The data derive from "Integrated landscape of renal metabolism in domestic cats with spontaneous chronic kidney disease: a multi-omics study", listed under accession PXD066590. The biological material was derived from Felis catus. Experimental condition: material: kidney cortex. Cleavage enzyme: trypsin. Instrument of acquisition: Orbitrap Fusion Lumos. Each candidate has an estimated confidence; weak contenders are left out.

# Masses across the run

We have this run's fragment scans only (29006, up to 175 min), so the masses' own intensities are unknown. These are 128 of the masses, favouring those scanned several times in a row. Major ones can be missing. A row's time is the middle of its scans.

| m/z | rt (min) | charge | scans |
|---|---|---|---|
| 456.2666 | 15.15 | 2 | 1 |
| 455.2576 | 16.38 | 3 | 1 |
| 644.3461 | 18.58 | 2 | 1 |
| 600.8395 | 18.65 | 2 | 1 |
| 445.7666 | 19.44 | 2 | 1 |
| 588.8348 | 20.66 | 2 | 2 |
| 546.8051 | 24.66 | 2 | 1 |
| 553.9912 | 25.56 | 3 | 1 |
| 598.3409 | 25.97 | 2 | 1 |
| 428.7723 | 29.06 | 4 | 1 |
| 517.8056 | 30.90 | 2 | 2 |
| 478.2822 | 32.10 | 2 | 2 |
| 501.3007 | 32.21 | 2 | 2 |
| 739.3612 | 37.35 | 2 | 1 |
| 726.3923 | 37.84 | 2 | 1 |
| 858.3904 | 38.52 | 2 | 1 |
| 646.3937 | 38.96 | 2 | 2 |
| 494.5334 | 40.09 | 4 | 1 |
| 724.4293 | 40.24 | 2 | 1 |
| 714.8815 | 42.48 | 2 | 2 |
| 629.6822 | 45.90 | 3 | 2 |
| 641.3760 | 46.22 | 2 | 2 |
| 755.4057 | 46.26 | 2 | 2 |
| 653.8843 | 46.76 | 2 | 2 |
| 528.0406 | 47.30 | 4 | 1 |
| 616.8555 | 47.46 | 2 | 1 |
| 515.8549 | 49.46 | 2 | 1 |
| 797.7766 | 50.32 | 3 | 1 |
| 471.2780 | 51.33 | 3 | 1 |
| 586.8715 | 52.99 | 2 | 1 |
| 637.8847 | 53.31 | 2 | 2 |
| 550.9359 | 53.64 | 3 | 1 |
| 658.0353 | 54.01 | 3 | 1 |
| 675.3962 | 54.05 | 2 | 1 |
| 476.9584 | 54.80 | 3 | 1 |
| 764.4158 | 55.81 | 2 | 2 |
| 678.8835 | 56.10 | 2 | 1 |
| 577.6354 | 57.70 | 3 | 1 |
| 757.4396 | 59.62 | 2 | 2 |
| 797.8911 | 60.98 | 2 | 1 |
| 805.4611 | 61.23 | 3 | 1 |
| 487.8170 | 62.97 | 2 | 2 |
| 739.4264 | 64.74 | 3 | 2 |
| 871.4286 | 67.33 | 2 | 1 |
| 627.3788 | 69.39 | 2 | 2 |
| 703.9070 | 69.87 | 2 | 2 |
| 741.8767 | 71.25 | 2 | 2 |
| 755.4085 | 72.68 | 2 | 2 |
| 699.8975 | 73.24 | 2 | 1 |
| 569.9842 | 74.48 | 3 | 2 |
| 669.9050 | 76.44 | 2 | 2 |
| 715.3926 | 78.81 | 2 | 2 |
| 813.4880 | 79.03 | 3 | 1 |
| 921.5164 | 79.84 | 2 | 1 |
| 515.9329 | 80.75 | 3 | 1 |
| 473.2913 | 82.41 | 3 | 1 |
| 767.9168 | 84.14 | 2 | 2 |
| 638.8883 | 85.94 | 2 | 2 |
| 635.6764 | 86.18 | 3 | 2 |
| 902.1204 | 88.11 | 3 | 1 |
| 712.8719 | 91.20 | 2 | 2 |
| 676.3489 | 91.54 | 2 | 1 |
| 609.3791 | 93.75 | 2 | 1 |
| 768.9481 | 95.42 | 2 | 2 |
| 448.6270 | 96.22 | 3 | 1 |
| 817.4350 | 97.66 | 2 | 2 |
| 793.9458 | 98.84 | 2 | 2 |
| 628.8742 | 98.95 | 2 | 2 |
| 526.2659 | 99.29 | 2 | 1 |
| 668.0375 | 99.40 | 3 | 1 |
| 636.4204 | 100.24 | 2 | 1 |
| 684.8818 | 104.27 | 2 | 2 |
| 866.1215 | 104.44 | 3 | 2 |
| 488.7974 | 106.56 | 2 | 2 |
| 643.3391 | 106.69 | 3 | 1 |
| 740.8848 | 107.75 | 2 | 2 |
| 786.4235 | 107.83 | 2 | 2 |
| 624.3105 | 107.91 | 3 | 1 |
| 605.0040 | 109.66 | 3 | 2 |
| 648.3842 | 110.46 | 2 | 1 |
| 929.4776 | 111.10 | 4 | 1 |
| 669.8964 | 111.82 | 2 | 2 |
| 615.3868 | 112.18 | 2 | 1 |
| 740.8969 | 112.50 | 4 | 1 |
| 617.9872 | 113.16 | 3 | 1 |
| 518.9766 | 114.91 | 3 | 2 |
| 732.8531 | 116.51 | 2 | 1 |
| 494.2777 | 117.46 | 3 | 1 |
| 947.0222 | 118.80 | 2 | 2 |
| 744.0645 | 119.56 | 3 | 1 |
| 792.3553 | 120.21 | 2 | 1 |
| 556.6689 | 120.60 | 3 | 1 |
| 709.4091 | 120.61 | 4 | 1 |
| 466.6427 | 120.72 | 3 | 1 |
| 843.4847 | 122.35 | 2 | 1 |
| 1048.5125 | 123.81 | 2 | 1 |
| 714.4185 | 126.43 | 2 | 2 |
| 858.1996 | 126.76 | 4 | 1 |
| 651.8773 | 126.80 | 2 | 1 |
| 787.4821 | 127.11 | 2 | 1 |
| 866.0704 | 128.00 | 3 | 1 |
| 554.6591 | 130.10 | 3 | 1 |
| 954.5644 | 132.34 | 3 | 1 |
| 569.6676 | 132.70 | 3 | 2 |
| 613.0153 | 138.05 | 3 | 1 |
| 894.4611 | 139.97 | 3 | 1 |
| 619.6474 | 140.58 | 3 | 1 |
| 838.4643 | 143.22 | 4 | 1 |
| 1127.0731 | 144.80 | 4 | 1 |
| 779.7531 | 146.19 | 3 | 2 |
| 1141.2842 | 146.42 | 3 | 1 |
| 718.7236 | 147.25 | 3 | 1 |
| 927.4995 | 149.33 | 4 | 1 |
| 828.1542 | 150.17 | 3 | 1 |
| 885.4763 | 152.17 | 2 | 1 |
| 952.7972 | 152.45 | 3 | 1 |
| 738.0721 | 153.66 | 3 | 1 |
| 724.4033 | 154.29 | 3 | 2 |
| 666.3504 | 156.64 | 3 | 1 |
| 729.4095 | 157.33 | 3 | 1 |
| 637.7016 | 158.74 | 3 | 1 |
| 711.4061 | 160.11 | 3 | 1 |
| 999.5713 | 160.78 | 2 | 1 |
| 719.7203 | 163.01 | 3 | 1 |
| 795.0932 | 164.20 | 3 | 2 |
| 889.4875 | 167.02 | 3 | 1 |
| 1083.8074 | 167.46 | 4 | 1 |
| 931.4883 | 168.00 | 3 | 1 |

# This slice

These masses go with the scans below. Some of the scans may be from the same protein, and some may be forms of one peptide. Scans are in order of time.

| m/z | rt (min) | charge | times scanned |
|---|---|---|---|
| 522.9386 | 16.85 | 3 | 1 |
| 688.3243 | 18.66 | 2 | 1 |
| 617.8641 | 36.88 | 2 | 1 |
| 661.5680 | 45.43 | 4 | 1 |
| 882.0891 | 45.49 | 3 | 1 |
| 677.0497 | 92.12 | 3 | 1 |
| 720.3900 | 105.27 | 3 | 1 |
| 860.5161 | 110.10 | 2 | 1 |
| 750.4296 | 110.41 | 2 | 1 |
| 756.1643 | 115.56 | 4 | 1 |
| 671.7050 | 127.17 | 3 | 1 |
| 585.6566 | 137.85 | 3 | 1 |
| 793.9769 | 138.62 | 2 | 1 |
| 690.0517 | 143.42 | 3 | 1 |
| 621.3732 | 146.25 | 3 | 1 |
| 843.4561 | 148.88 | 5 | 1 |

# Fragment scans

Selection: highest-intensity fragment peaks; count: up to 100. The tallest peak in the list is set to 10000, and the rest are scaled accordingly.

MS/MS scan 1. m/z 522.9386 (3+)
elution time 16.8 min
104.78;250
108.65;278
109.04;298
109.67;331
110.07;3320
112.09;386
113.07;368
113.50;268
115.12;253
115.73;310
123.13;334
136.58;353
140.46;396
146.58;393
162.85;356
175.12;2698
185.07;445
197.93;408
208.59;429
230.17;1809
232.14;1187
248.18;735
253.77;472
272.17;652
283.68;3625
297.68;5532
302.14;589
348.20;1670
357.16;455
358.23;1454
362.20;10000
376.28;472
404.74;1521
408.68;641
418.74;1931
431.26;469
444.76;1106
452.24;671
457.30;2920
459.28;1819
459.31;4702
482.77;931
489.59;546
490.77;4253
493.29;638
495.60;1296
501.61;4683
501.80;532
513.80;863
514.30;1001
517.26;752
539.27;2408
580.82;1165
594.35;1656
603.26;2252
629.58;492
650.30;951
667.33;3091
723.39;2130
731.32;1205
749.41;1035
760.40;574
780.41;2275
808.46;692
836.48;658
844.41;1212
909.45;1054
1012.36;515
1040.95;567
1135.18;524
Peptide call: [TMT6plex]-QVHEIQSHM[Oxidation]GR [secure, 99%]
From: Golgi SNAP receptor complex member 2 (GOSR2, A0ABI7XWC0)
Peaks accounted for:
b4^2+ 362.20
b3^2+ 297.68
prec-CH4SO^3+ 501.61
imm. H 110.07
y6-CH4SO 667.33
b2 457.30
y1 175.12
y5-CH4SO 539.27
y7-CH4SO 780.41
y5 603.26
b4 723.39
b5^2+ 418.74
whole tag 230.17
b3 594.35
b1 358.23
y7 844.41
y6 731.32
y2 232.14
y8-CH4SO 909.45
b6^2+ 482.77
prec-NH3^3+ 517.26
y4-CH4SO 452.24
b5 836.48
y5^2+ 302.14
y6-H2O^2+ 357.16
imm. R-NH3 112.09

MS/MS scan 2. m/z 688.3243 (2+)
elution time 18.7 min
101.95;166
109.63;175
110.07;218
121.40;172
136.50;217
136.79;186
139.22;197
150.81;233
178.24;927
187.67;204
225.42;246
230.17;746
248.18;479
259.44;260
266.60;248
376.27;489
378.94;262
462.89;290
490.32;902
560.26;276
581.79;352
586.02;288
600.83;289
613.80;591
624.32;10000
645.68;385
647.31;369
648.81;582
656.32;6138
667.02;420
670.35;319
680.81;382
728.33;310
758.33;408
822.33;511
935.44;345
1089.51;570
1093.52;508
Peptide call: [TMT6plex]-M[Oxidation]SC[Carbamidomethyl]M[Oxidation]DNK[TMT6plex] [probable, 90%]
From: Calponin-homology (CH) domain-containing protein (FLNA, A0ABI7VSR4)
Peaks accounted for:
prec-CH4SO^2+ 656.32
y2 490.32
whole tag 230.17
b5-CH4SO 822.33
y1 376.27
y6-CH4SO 935.44

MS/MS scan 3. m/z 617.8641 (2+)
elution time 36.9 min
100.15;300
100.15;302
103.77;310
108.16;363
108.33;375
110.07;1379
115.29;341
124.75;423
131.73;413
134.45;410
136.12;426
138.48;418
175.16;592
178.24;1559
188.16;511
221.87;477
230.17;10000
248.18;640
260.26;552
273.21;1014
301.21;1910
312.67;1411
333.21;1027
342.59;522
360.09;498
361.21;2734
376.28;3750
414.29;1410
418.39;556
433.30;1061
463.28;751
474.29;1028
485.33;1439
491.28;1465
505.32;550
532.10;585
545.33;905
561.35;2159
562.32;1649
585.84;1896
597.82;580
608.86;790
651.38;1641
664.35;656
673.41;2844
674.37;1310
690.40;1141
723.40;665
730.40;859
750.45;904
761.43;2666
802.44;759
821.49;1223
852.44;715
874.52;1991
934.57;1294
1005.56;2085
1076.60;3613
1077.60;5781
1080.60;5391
Peptide call: [TMT6plex]-MLAEQGK[TMT6plex] [secure, 99%]
From: proton-translocating NAD(P)(+) transhydrogenase (NNT, A0ABI7ZK95)
Peaks accounted for:
whole tag 230.17
y1 376.28
b1 361.21
y5 761.43
y3 561.35
y6 874.52
b4 674.37
y4 690.40
y2 433.30
b2 474.29
a1 333.21
b3 545.33
prec-H2O^2+ 608.86
b5 802.44
Probably mixed in: [TMT6plex]-ALAVSSTK[TMT6plex]/2 at m/z 617.89, with b2 414.29, b3 485.33, y4 651.38, y5 750.45, y6 821.49, y7 934.57

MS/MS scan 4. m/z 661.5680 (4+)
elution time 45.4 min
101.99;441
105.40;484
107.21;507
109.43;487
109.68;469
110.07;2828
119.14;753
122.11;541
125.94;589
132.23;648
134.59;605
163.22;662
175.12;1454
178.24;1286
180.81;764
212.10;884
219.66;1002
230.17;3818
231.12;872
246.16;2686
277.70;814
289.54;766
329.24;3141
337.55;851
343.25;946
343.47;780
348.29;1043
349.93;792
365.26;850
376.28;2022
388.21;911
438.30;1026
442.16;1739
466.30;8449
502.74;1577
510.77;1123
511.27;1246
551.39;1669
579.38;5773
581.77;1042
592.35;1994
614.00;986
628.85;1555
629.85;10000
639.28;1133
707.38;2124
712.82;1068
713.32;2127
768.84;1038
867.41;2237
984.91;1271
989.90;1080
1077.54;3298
Peptide call: [TMT6plex]-VHIPNDDAQFDASHC[Carbamidomethyl]DSEK[TMT6plex] [secure, 99%]
From: a variant or close relative of Histone-binding protein RBBP4-like N-terminal domain-containing protein (RBBP4, A0ABI8AMN5)
Peaks accounted for:
b2 466.30
b3 579.38
whole tag 230.17
b1 329.24
imm. H 110.07
y5 867.41
y4 707.38
y1 376.28
y3 592.35
int PNDD 442.16
a3 551.39
y6^2+ 502.74
b7^2+ M+1 511.27
y9^2+ 639.28
b7^2+ 510.77
y10^2+ 712.82
y8^2+ 581.77
a2 438.30
int PN 212.10

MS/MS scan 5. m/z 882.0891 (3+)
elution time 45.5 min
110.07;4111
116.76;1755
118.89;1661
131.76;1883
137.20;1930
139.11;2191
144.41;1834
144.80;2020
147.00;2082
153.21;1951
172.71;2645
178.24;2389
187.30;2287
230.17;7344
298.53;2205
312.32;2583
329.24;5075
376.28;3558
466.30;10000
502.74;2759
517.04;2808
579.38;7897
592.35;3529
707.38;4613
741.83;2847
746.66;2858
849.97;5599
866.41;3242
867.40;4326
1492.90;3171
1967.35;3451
Peptide call: [TMT6plex]-VHIPNDDAQFDASHC[Carbamidomethyl]DSEK[TMT6plex] selected as M+1 [probable, 90%]
From: a variant or close relative of Histone-binding protein RBBP4-like N-terminal domain-containing protein (RBBP4, A0ABI8AMN5)
Peaks accounted for:
b2 466.30
b3 579.38
whole tag 230.17
b1 329.24
y4 707.38
y5 867.40
imm. H 110.07
y1 376.28
y3 592.35
y6^2+ 502.74

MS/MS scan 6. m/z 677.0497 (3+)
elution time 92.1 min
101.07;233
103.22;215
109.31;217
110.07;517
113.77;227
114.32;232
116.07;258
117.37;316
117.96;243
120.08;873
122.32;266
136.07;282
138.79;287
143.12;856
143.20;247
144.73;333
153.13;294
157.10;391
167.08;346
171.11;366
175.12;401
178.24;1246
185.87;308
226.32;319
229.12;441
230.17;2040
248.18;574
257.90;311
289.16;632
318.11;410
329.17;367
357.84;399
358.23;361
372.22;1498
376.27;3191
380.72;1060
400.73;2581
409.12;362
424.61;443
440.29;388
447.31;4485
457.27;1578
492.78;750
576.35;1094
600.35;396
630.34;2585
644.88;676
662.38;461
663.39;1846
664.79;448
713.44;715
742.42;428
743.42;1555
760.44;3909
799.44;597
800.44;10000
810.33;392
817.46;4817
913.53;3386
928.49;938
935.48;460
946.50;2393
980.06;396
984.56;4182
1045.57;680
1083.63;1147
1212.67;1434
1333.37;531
Peptide call: [TMT6plex]-GAGTGGLGLAVEGPSEAK[TMT6plex] [secure, 99%]
From: Calponin-homology (CH) domain-containing protein (FLNA, A0ABI7VSR4)
Peaks accounted for:
b8 800.44
y6 817.46
y2 447.31
b10 984.56
y5 760.44
b9 913.53
y1 376.27
b6 630.34
y7 946.50
whole tag 230.17
y4 663.39
b7 743.42
b12 1212.67
b11 1083.63
y3 576.35
y5^2+ 380.72
y7-H2O 928.49
int GL-CO 143.12
y8 1045.57
int VE 229.12
y5-H2O 742.42
int GL 171.11
b2 358.23

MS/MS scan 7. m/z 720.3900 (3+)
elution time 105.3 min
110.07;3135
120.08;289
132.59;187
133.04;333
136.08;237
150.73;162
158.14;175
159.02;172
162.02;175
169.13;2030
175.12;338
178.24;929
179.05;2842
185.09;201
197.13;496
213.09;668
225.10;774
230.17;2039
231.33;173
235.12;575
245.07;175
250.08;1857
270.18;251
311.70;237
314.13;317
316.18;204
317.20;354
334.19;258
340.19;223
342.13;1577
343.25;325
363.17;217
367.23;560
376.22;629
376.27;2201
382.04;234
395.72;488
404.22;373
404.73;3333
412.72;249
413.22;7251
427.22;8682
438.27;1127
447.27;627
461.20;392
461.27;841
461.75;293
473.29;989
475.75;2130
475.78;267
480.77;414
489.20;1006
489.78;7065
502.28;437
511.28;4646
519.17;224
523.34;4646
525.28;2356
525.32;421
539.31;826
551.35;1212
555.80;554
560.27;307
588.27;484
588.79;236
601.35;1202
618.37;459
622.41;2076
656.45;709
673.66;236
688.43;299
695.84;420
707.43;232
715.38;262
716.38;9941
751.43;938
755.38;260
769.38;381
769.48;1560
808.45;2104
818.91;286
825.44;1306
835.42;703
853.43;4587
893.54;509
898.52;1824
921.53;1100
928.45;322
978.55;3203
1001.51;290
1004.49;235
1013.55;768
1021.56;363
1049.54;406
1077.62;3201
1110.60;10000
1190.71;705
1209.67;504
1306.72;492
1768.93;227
Peptide call: [TMT6plex]-SGVQDHPVPDEFVFK[TMT6plex] [secure, 99%]
From: Ubiquinone biosynthesis O-methyltransferase, mitochondrial (COQ3, A0ABI7WVA4)
Peaks accounted for:
y7 1110.60
b5 716.38
b6^2+ 427.22
y2 523.34
b6 853.43
imm. H 110.07
b8^2+ 525.28
y1 376.27
b7^2+ 475.75
y3 622.41
whole tag 230.17
int PV-CO 169.13
y5 898.52
int PDE 342.13
y4 769.48
a6 825.44
b4 601.35
int PDEF 489.20
b3 473.29
y6 1013.55
b6-H2O 835.42
int PD 213.09
int HP 235.12
y7^2+ 555.80
y8 1209.67
int PV 197.13
y9 1306.72
int PDEFV 588.27
b11^2+ 695.84
b12^2+ 769.38
b1 317.20
imm. F 120.08
b13^2+ 818.91
int HPV 334.19
int PD-CO 185.09
int DE 245.07

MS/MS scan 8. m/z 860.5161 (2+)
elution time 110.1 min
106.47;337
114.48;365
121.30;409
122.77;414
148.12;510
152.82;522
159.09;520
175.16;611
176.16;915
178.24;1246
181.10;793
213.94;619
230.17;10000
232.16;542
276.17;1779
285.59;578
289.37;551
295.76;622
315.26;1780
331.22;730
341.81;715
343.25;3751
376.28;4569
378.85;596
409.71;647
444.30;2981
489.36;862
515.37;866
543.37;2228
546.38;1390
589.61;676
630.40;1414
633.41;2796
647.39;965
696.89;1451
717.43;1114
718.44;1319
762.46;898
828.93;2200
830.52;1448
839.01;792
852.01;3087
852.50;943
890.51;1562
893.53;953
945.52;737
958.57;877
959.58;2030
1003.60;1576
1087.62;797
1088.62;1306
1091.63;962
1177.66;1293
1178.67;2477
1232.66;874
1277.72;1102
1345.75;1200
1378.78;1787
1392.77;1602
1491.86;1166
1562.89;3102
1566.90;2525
Peptide call: [TMT6plex]-LTVSSLQESGLK[TMT6plex] [secure, 99%]
From: Calponin-homology (CH) domain-containing protein (FLNA, A0ABI7VSR4)
Peaks accounted for:
whole tag 230.17
y1 376.28
b1 343.25
b2 444.30
y4 633.41
b3 543.37
a1 315.26
y7 1003.60
y6 890.51
b6 830.52
b4 630.40
y3 546.38
y9 1177.66
b5 717.43
y5 762.46
b7 958.57
a3 515.37
y2 489.36
b8 1087.62

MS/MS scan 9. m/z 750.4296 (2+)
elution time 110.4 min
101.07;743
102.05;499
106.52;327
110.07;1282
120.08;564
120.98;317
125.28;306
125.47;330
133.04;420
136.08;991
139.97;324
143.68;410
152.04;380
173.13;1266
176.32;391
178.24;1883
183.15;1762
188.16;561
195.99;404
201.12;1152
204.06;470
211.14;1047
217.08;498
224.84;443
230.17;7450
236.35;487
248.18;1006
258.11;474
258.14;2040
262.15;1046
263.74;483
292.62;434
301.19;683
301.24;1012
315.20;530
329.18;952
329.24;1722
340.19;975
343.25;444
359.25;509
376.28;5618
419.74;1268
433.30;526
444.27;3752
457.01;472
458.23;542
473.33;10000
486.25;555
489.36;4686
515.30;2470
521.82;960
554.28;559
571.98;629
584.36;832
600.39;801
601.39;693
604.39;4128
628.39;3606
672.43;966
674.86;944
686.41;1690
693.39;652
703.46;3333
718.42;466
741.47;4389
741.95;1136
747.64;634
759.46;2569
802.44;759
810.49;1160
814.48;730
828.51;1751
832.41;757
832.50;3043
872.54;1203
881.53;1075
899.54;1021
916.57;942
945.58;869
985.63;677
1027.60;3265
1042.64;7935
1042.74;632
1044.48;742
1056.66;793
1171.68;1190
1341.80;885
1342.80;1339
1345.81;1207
Peptide call: SLGAEPLEVDLK[TMT6plex] [secure, 99%]
From: proton-translocating NAD(P)(+) transhydrogenase (NNT, A0ABI7ZK95)
Peaks accounted for:
y7 1042.64
whole tag 230.17
y1 376.28
y2 489.36
y3 604.39
y4 703.46
y5 832.50
b3 258.14
a2 173.13
y8 1171.68
b2 201.12
int EPL 340.19
y7^2+ 521.82
b4 329.18
y6 945.58
y5-H2O 814.48
a4 301.19
int PLEVD 554.28
b5 458.23
y1-NH3 359.25
imm. E 102.05
int GAE 258.11

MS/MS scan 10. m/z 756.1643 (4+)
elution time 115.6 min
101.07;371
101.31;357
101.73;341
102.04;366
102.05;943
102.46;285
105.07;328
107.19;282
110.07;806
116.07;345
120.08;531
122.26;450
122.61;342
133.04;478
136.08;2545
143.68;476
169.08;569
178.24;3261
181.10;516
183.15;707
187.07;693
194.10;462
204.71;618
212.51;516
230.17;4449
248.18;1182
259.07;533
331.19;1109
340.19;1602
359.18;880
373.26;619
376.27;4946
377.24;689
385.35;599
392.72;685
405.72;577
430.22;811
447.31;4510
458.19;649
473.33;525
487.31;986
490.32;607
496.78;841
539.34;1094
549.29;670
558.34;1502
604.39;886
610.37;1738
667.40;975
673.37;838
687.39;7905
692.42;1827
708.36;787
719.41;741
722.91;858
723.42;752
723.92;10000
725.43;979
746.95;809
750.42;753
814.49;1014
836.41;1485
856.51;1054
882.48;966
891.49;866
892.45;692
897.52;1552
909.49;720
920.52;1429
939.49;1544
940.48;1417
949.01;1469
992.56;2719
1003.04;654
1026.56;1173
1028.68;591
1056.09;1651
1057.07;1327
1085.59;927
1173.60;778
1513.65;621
Peptide call: [TMT6plex]-SLGAEPLEVDLK[TMT6plex]ESGEGQGGYAK[TMT6plex] [secure, 99%]
From: proton-translocating NAD(P)(+) transhydrogenase (NNT, A0ABI7ZK95)
Peaks accounted for:
b5 687.39
y1 376.27
y2 447.31
whole tag 230.17
b15^2+ 992.56
imm. Y 136.08
y3 610.37
int EPL 340.19
b7 897.52
b4 558.34
y14^2+ 949.01
b13^2+ 920.52
b16^2+ 1057.07
b8 1026.56
b3 487.31
y4 667.40
imm. E 102.05
b17^2+ 1085.59
y13^2+ 891.49
y7 909.49
imm. Q 101.07

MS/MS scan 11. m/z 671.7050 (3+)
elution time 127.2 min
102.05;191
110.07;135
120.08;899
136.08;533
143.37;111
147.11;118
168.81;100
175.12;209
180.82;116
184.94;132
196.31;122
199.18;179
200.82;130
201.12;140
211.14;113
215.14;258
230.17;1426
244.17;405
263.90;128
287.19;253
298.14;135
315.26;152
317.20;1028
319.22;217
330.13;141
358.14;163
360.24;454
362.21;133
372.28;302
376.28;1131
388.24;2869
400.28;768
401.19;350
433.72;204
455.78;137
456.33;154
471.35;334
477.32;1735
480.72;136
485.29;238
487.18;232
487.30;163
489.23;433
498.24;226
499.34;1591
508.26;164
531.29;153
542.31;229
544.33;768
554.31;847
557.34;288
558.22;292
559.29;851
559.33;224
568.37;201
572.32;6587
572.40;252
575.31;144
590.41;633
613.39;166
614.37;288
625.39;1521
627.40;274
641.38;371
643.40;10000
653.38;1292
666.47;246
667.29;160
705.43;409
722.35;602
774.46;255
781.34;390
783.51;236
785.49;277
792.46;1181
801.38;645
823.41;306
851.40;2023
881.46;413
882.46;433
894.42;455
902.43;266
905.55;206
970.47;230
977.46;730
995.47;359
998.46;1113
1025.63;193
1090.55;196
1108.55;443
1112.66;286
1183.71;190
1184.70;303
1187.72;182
Peptide call: NGGLGHMNITLLSDLTK[TMT6plex] [secure, 99%]
From: Thioredoxin-dependent peroxide reductase, mitochondrial (PRDX3, A0ABI7WRS3)
Peaks accounted for:
y2 477.32
whole tag 230.17
y5 792.46
y1 376.28
b10-H2O 977.46
y3 590.41
b9 894.42
b11 1108.55
b10-H2O^2+ 489.23
y4 705.43
b8 781.34
b10 995.47
y5-H2O 774.46
y3-NH3^2+ 287.19
y3-H2O 572.40
b10^2+ 498.24
y6 905.55
b11-H2O 1090.55
b7 667.29
imm. H 110.07

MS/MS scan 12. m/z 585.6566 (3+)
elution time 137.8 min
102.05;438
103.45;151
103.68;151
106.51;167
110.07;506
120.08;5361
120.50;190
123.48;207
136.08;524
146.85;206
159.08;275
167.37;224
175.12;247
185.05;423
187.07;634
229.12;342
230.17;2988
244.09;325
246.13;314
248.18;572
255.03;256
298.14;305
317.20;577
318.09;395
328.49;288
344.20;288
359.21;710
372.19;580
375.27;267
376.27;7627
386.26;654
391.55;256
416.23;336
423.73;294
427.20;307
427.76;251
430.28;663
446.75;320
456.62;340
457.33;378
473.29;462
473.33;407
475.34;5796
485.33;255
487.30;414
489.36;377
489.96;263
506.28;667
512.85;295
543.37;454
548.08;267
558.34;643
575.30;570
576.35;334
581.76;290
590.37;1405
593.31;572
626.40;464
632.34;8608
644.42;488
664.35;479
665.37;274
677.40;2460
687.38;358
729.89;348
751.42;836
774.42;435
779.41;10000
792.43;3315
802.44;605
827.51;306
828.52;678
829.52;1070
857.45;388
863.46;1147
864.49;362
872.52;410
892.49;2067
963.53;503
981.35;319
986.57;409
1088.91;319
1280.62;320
Peptide call: [TMT6plex]-SLSDFLADSDVK[TMT6plex] [secure, 99%]
From: AIG1-type G domain-containing protein (LOC123384081, A0ABI8AAK3)
Peaks accounted for:
b5 779.41
b4 632.34
y1 376.27
y2 475.34
imm. F 120.08
y5 792.43
whole tag 230.17
y4 677.40
b6 892.49
y3 590.37
y6 863.46
a5 751.42
b2 430.28
int AD 187.07
b1 317.20
b7 963.53
y5-H2O 774.42
int DSD 318.09
y2-H2O 457.33
a6 864.49
b10 1280.62
int AD-CO 159.08

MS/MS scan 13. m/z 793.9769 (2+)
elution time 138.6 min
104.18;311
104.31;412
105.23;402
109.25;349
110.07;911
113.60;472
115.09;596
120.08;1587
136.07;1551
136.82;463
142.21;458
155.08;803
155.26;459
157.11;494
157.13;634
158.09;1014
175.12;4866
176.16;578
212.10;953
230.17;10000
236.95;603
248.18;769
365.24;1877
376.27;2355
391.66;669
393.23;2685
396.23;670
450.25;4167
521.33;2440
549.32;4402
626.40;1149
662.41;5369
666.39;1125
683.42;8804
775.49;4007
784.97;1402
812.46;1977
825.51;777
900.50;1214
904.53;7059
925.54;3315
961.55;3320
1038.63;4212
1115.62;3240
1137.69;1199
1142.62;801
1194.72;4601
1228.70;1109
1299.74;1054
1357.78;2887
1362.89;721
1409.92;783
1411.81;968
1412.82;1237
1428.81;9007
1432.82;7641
Peptide call: [TMT6plex]-YGVLLEGPGIALR [secure, 99%]
From: Thioredoxin-dependent peroxide reductase, mitochondrial (PRDX3, A0ABI7WRS3)
Peaks accounted for:
whole tag 230.17
y7 683.42
b6 904.53
b4 662.41
y1 175.12
y12 1194.72
b3 549.32
y10 1038.63
b2 450.25
b5 775.49
b7 961.55
y9 925.54
b9 1115.62
b1 393.23
a3 521.33
y8 812.46
a1 365.24
imm. Y 136.07
prec-H2O^2+ 784.97
b12 1412.82
y11 1137.69
y6 626.40
y7-NH3 666.39
b10 1228.70
b11 1299.74
y1-NH3 158.09
int GPG 212.10
int GP 155.08
y1-H2O 157.11

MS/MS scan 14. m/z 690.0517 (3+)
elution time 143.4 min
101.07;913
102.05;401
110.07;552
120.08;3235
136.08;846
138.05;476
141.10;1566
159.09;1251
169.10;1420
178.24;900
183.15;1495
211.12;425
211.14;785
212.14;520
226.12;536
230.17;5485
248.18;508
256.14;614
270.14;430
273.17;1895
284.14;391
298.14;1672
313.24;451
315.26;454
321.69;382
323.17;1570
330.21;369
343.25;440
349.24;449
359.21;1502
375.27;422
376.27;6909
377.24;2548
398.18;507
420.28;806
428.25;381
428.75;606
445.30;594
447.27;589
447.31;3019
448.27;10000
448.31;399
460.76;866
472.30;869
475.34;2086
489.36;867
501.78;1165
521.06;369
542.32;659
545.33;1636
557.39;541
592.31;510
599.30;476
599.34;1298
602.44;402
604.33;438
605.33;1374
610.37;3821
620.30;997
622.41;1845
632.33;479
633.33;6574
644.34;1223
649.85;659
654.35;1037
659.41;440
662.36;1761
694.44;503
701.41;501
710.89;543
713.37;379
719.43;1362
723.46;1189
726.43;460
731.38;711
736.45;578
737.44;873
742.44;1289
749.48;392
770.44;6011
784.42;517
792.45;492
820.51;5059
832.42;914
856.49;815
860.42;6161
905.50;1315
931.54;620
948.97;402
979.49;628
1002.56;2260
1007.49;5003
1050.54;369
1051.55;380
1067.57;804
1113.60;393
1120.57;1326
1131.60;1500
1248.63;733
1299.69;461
Peptide call: [TMT6plex]-LEGDSEFLQPLYAK[TMT6plex] [secure, 99%]
From: Sarcoglycan delta (SGCD, A0ABI7WPU2)
Peaks accounted for:
y1 376.27
b6 860.42
whole tag 230.17
y5 820.51
b7 1007.49
y3 610.37
imm. F 120.08
y2 447.31
b8 1120.57
b4 644.34
y4 723.46
a6 832.42
imm. Q 101.07
b2 472.30
imm. Y 136.08
b9 1248.63
b5 731.38
a7 979.49
y6-NH3 931.54
a1 315.26
b1 343.25
imm. E 102.05
b5-H2O 713.37

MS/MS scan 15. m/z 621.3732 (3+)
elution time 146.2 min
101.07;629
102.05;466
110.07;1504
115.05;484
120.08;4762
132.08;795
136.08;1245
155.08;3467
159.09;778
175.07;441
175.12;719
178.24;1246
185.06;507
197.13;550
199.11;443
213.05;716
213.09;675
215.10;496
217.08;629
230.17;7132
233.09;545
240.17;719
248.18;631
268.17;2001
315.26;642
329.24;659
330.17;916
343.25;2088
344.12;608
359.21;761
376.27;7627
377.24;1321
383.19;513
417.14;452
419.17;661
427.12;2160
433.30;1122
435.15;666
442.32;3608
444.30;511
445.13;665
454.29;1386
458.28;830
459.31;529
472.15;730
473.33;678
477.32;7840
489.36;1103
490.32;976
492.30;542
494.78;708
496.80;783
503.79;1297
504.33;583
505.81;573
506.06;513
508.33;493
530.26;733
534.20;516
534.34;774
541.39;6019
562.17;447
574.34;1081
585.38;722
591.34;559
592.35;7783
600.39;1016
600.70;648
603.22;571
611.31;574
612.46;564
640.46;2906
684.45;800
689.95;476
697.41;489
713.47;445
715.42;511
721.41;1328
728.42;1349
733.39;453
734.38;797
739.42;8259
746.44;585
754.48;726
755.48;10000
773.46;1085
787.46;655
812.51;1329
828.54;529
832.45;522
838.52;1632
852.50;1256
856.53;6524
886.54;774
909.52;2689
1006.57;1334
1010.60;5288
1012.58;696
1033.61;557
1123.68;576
Peptide call: [TMT6plex]-LVVVDTPGLFDTK[TMT6plex] [secure, 99%]
From: AIG1-type G domain-containing protein (LOC123384081, A0ABI8AAK3)
Peaks accounted for:
b5 755.48
y4 739.42
y2 477.32
y3 592.35
y1 376.27
whole tag 230.17
b6 856.53
b3 541.39
b8 1010.60
imm. F 120.08
b2 442.32
int PG 155.08
b4 640.46
y6 909.52
b1 343.25
int PGL 268.17
b6-H2O 838.52
y7 1006.57
y4-H2O 721.41
y7^2+ 503.79
y5 852.50
y3-H2O 574.34
int PGLFD 530.26
y7-H2O^2+ 494.78
a1 315.26
int DT 217.08
b9 1123.68
a4 612.46
y2-H2O 459.31
a6 828.54
int VD 215.10
int TP 199.11

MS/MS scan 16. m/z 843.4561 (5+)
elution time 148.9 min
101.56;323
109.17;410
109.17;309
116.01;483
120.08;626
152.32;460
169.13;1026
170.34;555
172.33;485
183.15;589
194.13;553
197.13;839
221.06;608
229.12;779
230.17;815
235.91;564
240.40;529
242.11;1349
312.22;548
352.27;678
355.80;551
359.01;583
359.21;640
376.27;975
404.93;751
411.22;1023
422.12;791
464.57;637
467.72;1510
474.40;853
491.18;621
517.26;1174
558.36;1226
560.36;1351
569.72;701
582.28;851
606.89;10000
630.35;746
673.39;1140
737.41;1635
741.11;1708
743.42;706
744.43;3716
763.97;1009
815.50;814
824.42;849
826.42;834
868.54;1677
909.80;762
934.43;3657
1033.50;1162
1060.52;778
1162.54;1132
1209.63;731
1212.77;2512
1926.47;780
Peptide call: [TMT6plex]-EEGPYEVEVTYDGVPVPGSPFPLEALPPTK[TMT6plex]PSK[TMT6plex] [probable, 90%]
From: Calponin-homology (CH) domain-containing protein (FLNA, A0ABI7VSR4)
Peaks accounted for:
y7^2+ 606.89
b6 934.43
y7 1212.77
y17^3+ 741.11
y12^2+ 868.54
y3 560.36
int PGS 242.11
y6^2+ 558.36
b7 1033.50
b8 1162.54
int VP-CO 169.13
int PLEA 411.22
y1 376.27
int VP 197.13
whole tag 230.17
int EV 229.12
y7^3+ 404.93
b1 359.21
imm. F 120.08

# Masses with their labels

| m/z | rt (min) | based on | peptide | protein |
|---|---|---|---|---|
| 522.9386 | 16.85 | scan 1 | [TMT6plex]-QVHEIQSHM[Oxidation]GR | GOSR2 |
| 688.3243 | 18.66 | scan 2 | [TMT6plex]-M[Oxidation]SC[Carbamidomethyl]M[Oxidation]DNK[TMT6plex] | FLNA |
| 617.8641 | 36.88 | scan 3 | [TMT6plex]-MLAEQGK[TMT6plex] | NNT |
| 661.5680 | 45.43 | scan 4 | [TMT6plex]-VHIPNDDAQFDASHC[Carbamidomethyl]DSEK[TMT6plex] | a variant or close relative of RBBP4 |
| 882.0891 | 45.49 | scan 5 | [TMT6plex]-VHIPNDDAQFDASHC[Carbamidomethyl]DSEK[TMT6plex] selected as M+1 | a variant or close relative of RBBP4 |
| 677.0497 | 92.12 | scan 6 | [TMT6plex]-GAGTGGLGLAVEGPSEAK[TMT6plex] | FLNA |
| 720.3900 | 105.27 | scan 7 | [TMT6plex]-SGVQDHPVPDEFVFK[TMT6plex] | COQ3 |
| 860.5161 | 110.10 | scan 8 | [TMT6plex]-LTVSSLQESGLK[TMT6plex] | FLNA |
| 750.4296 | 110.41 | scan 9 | SLGAEPLEVDLK[TMT6plex] | NNT |
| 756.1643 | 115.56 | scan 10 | [TMT6plex]-SLGAEPLEVDLK[TMT6plex]ESGEGQGGYAK[TMT6plex] | NNT |
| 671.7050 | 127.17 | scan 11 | NGGLGHMNITLLSDLTK[TMT6plex] | PRDX3 |
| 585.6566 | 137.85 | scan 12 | [TMT6plex]-SLSDFLADSDVK[TMT6plex] | AIG1-type G domain-containing protein (A0ABI8AAK3) |
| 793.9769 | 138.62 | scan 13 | [TMT6plex]-YGVLLEGPGIALR | PRDX3 |
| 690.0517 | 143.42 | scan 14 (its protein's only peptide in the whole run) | [TMT6plex]-LEGDSEFLQPLYAK[TMT6plex] | SGCD (rests on one peptide) |
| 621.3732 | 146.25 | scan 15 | [TMT6plex]-LVVVDTPGLFDTK[TMT6plex] | AIG1-type G domain-containing protein (A0ABI8AAK3) |
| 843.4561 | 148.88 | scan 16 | [TMT6plex]-EEGPYEVEVTYDGVPVPGSPFPLEALPPTK[TMT6plex]PSK[TMT6plex] | FLNA |

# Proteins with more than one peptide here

- Scans 2, 6, 8 and 16: 4 peptides of Calponin-homology (CH) domain-containing protein (FLNA, A0ABI7VSR4). These scans cover residues 1037-1069, 1382-1406 and 2335-2346 of its 2647 residues.
- Scans 3, 9 and 10: 3 peptides of proton-translocating NAD(P)(+) transhydrogenase (NNT, A0ABI7ZK95). These scans cover residues 270-292 and 952-958 of its 1088 residues.
- Scans 11 and 13: 2 peptides of Thioredoxin-dependent peroxide reductase, mitochondrial (PRDX3, A0ABI7WRS3). These scans cover residues 151-167 and 173-185 of its 257 residues.
- Scans 12 and 15: 2 peptides of AIG1-type G domain-containing protein (LOC123384081, A0ABI8AAK3). These scans cover residues 73-85 and 155-166 of its 305 residues.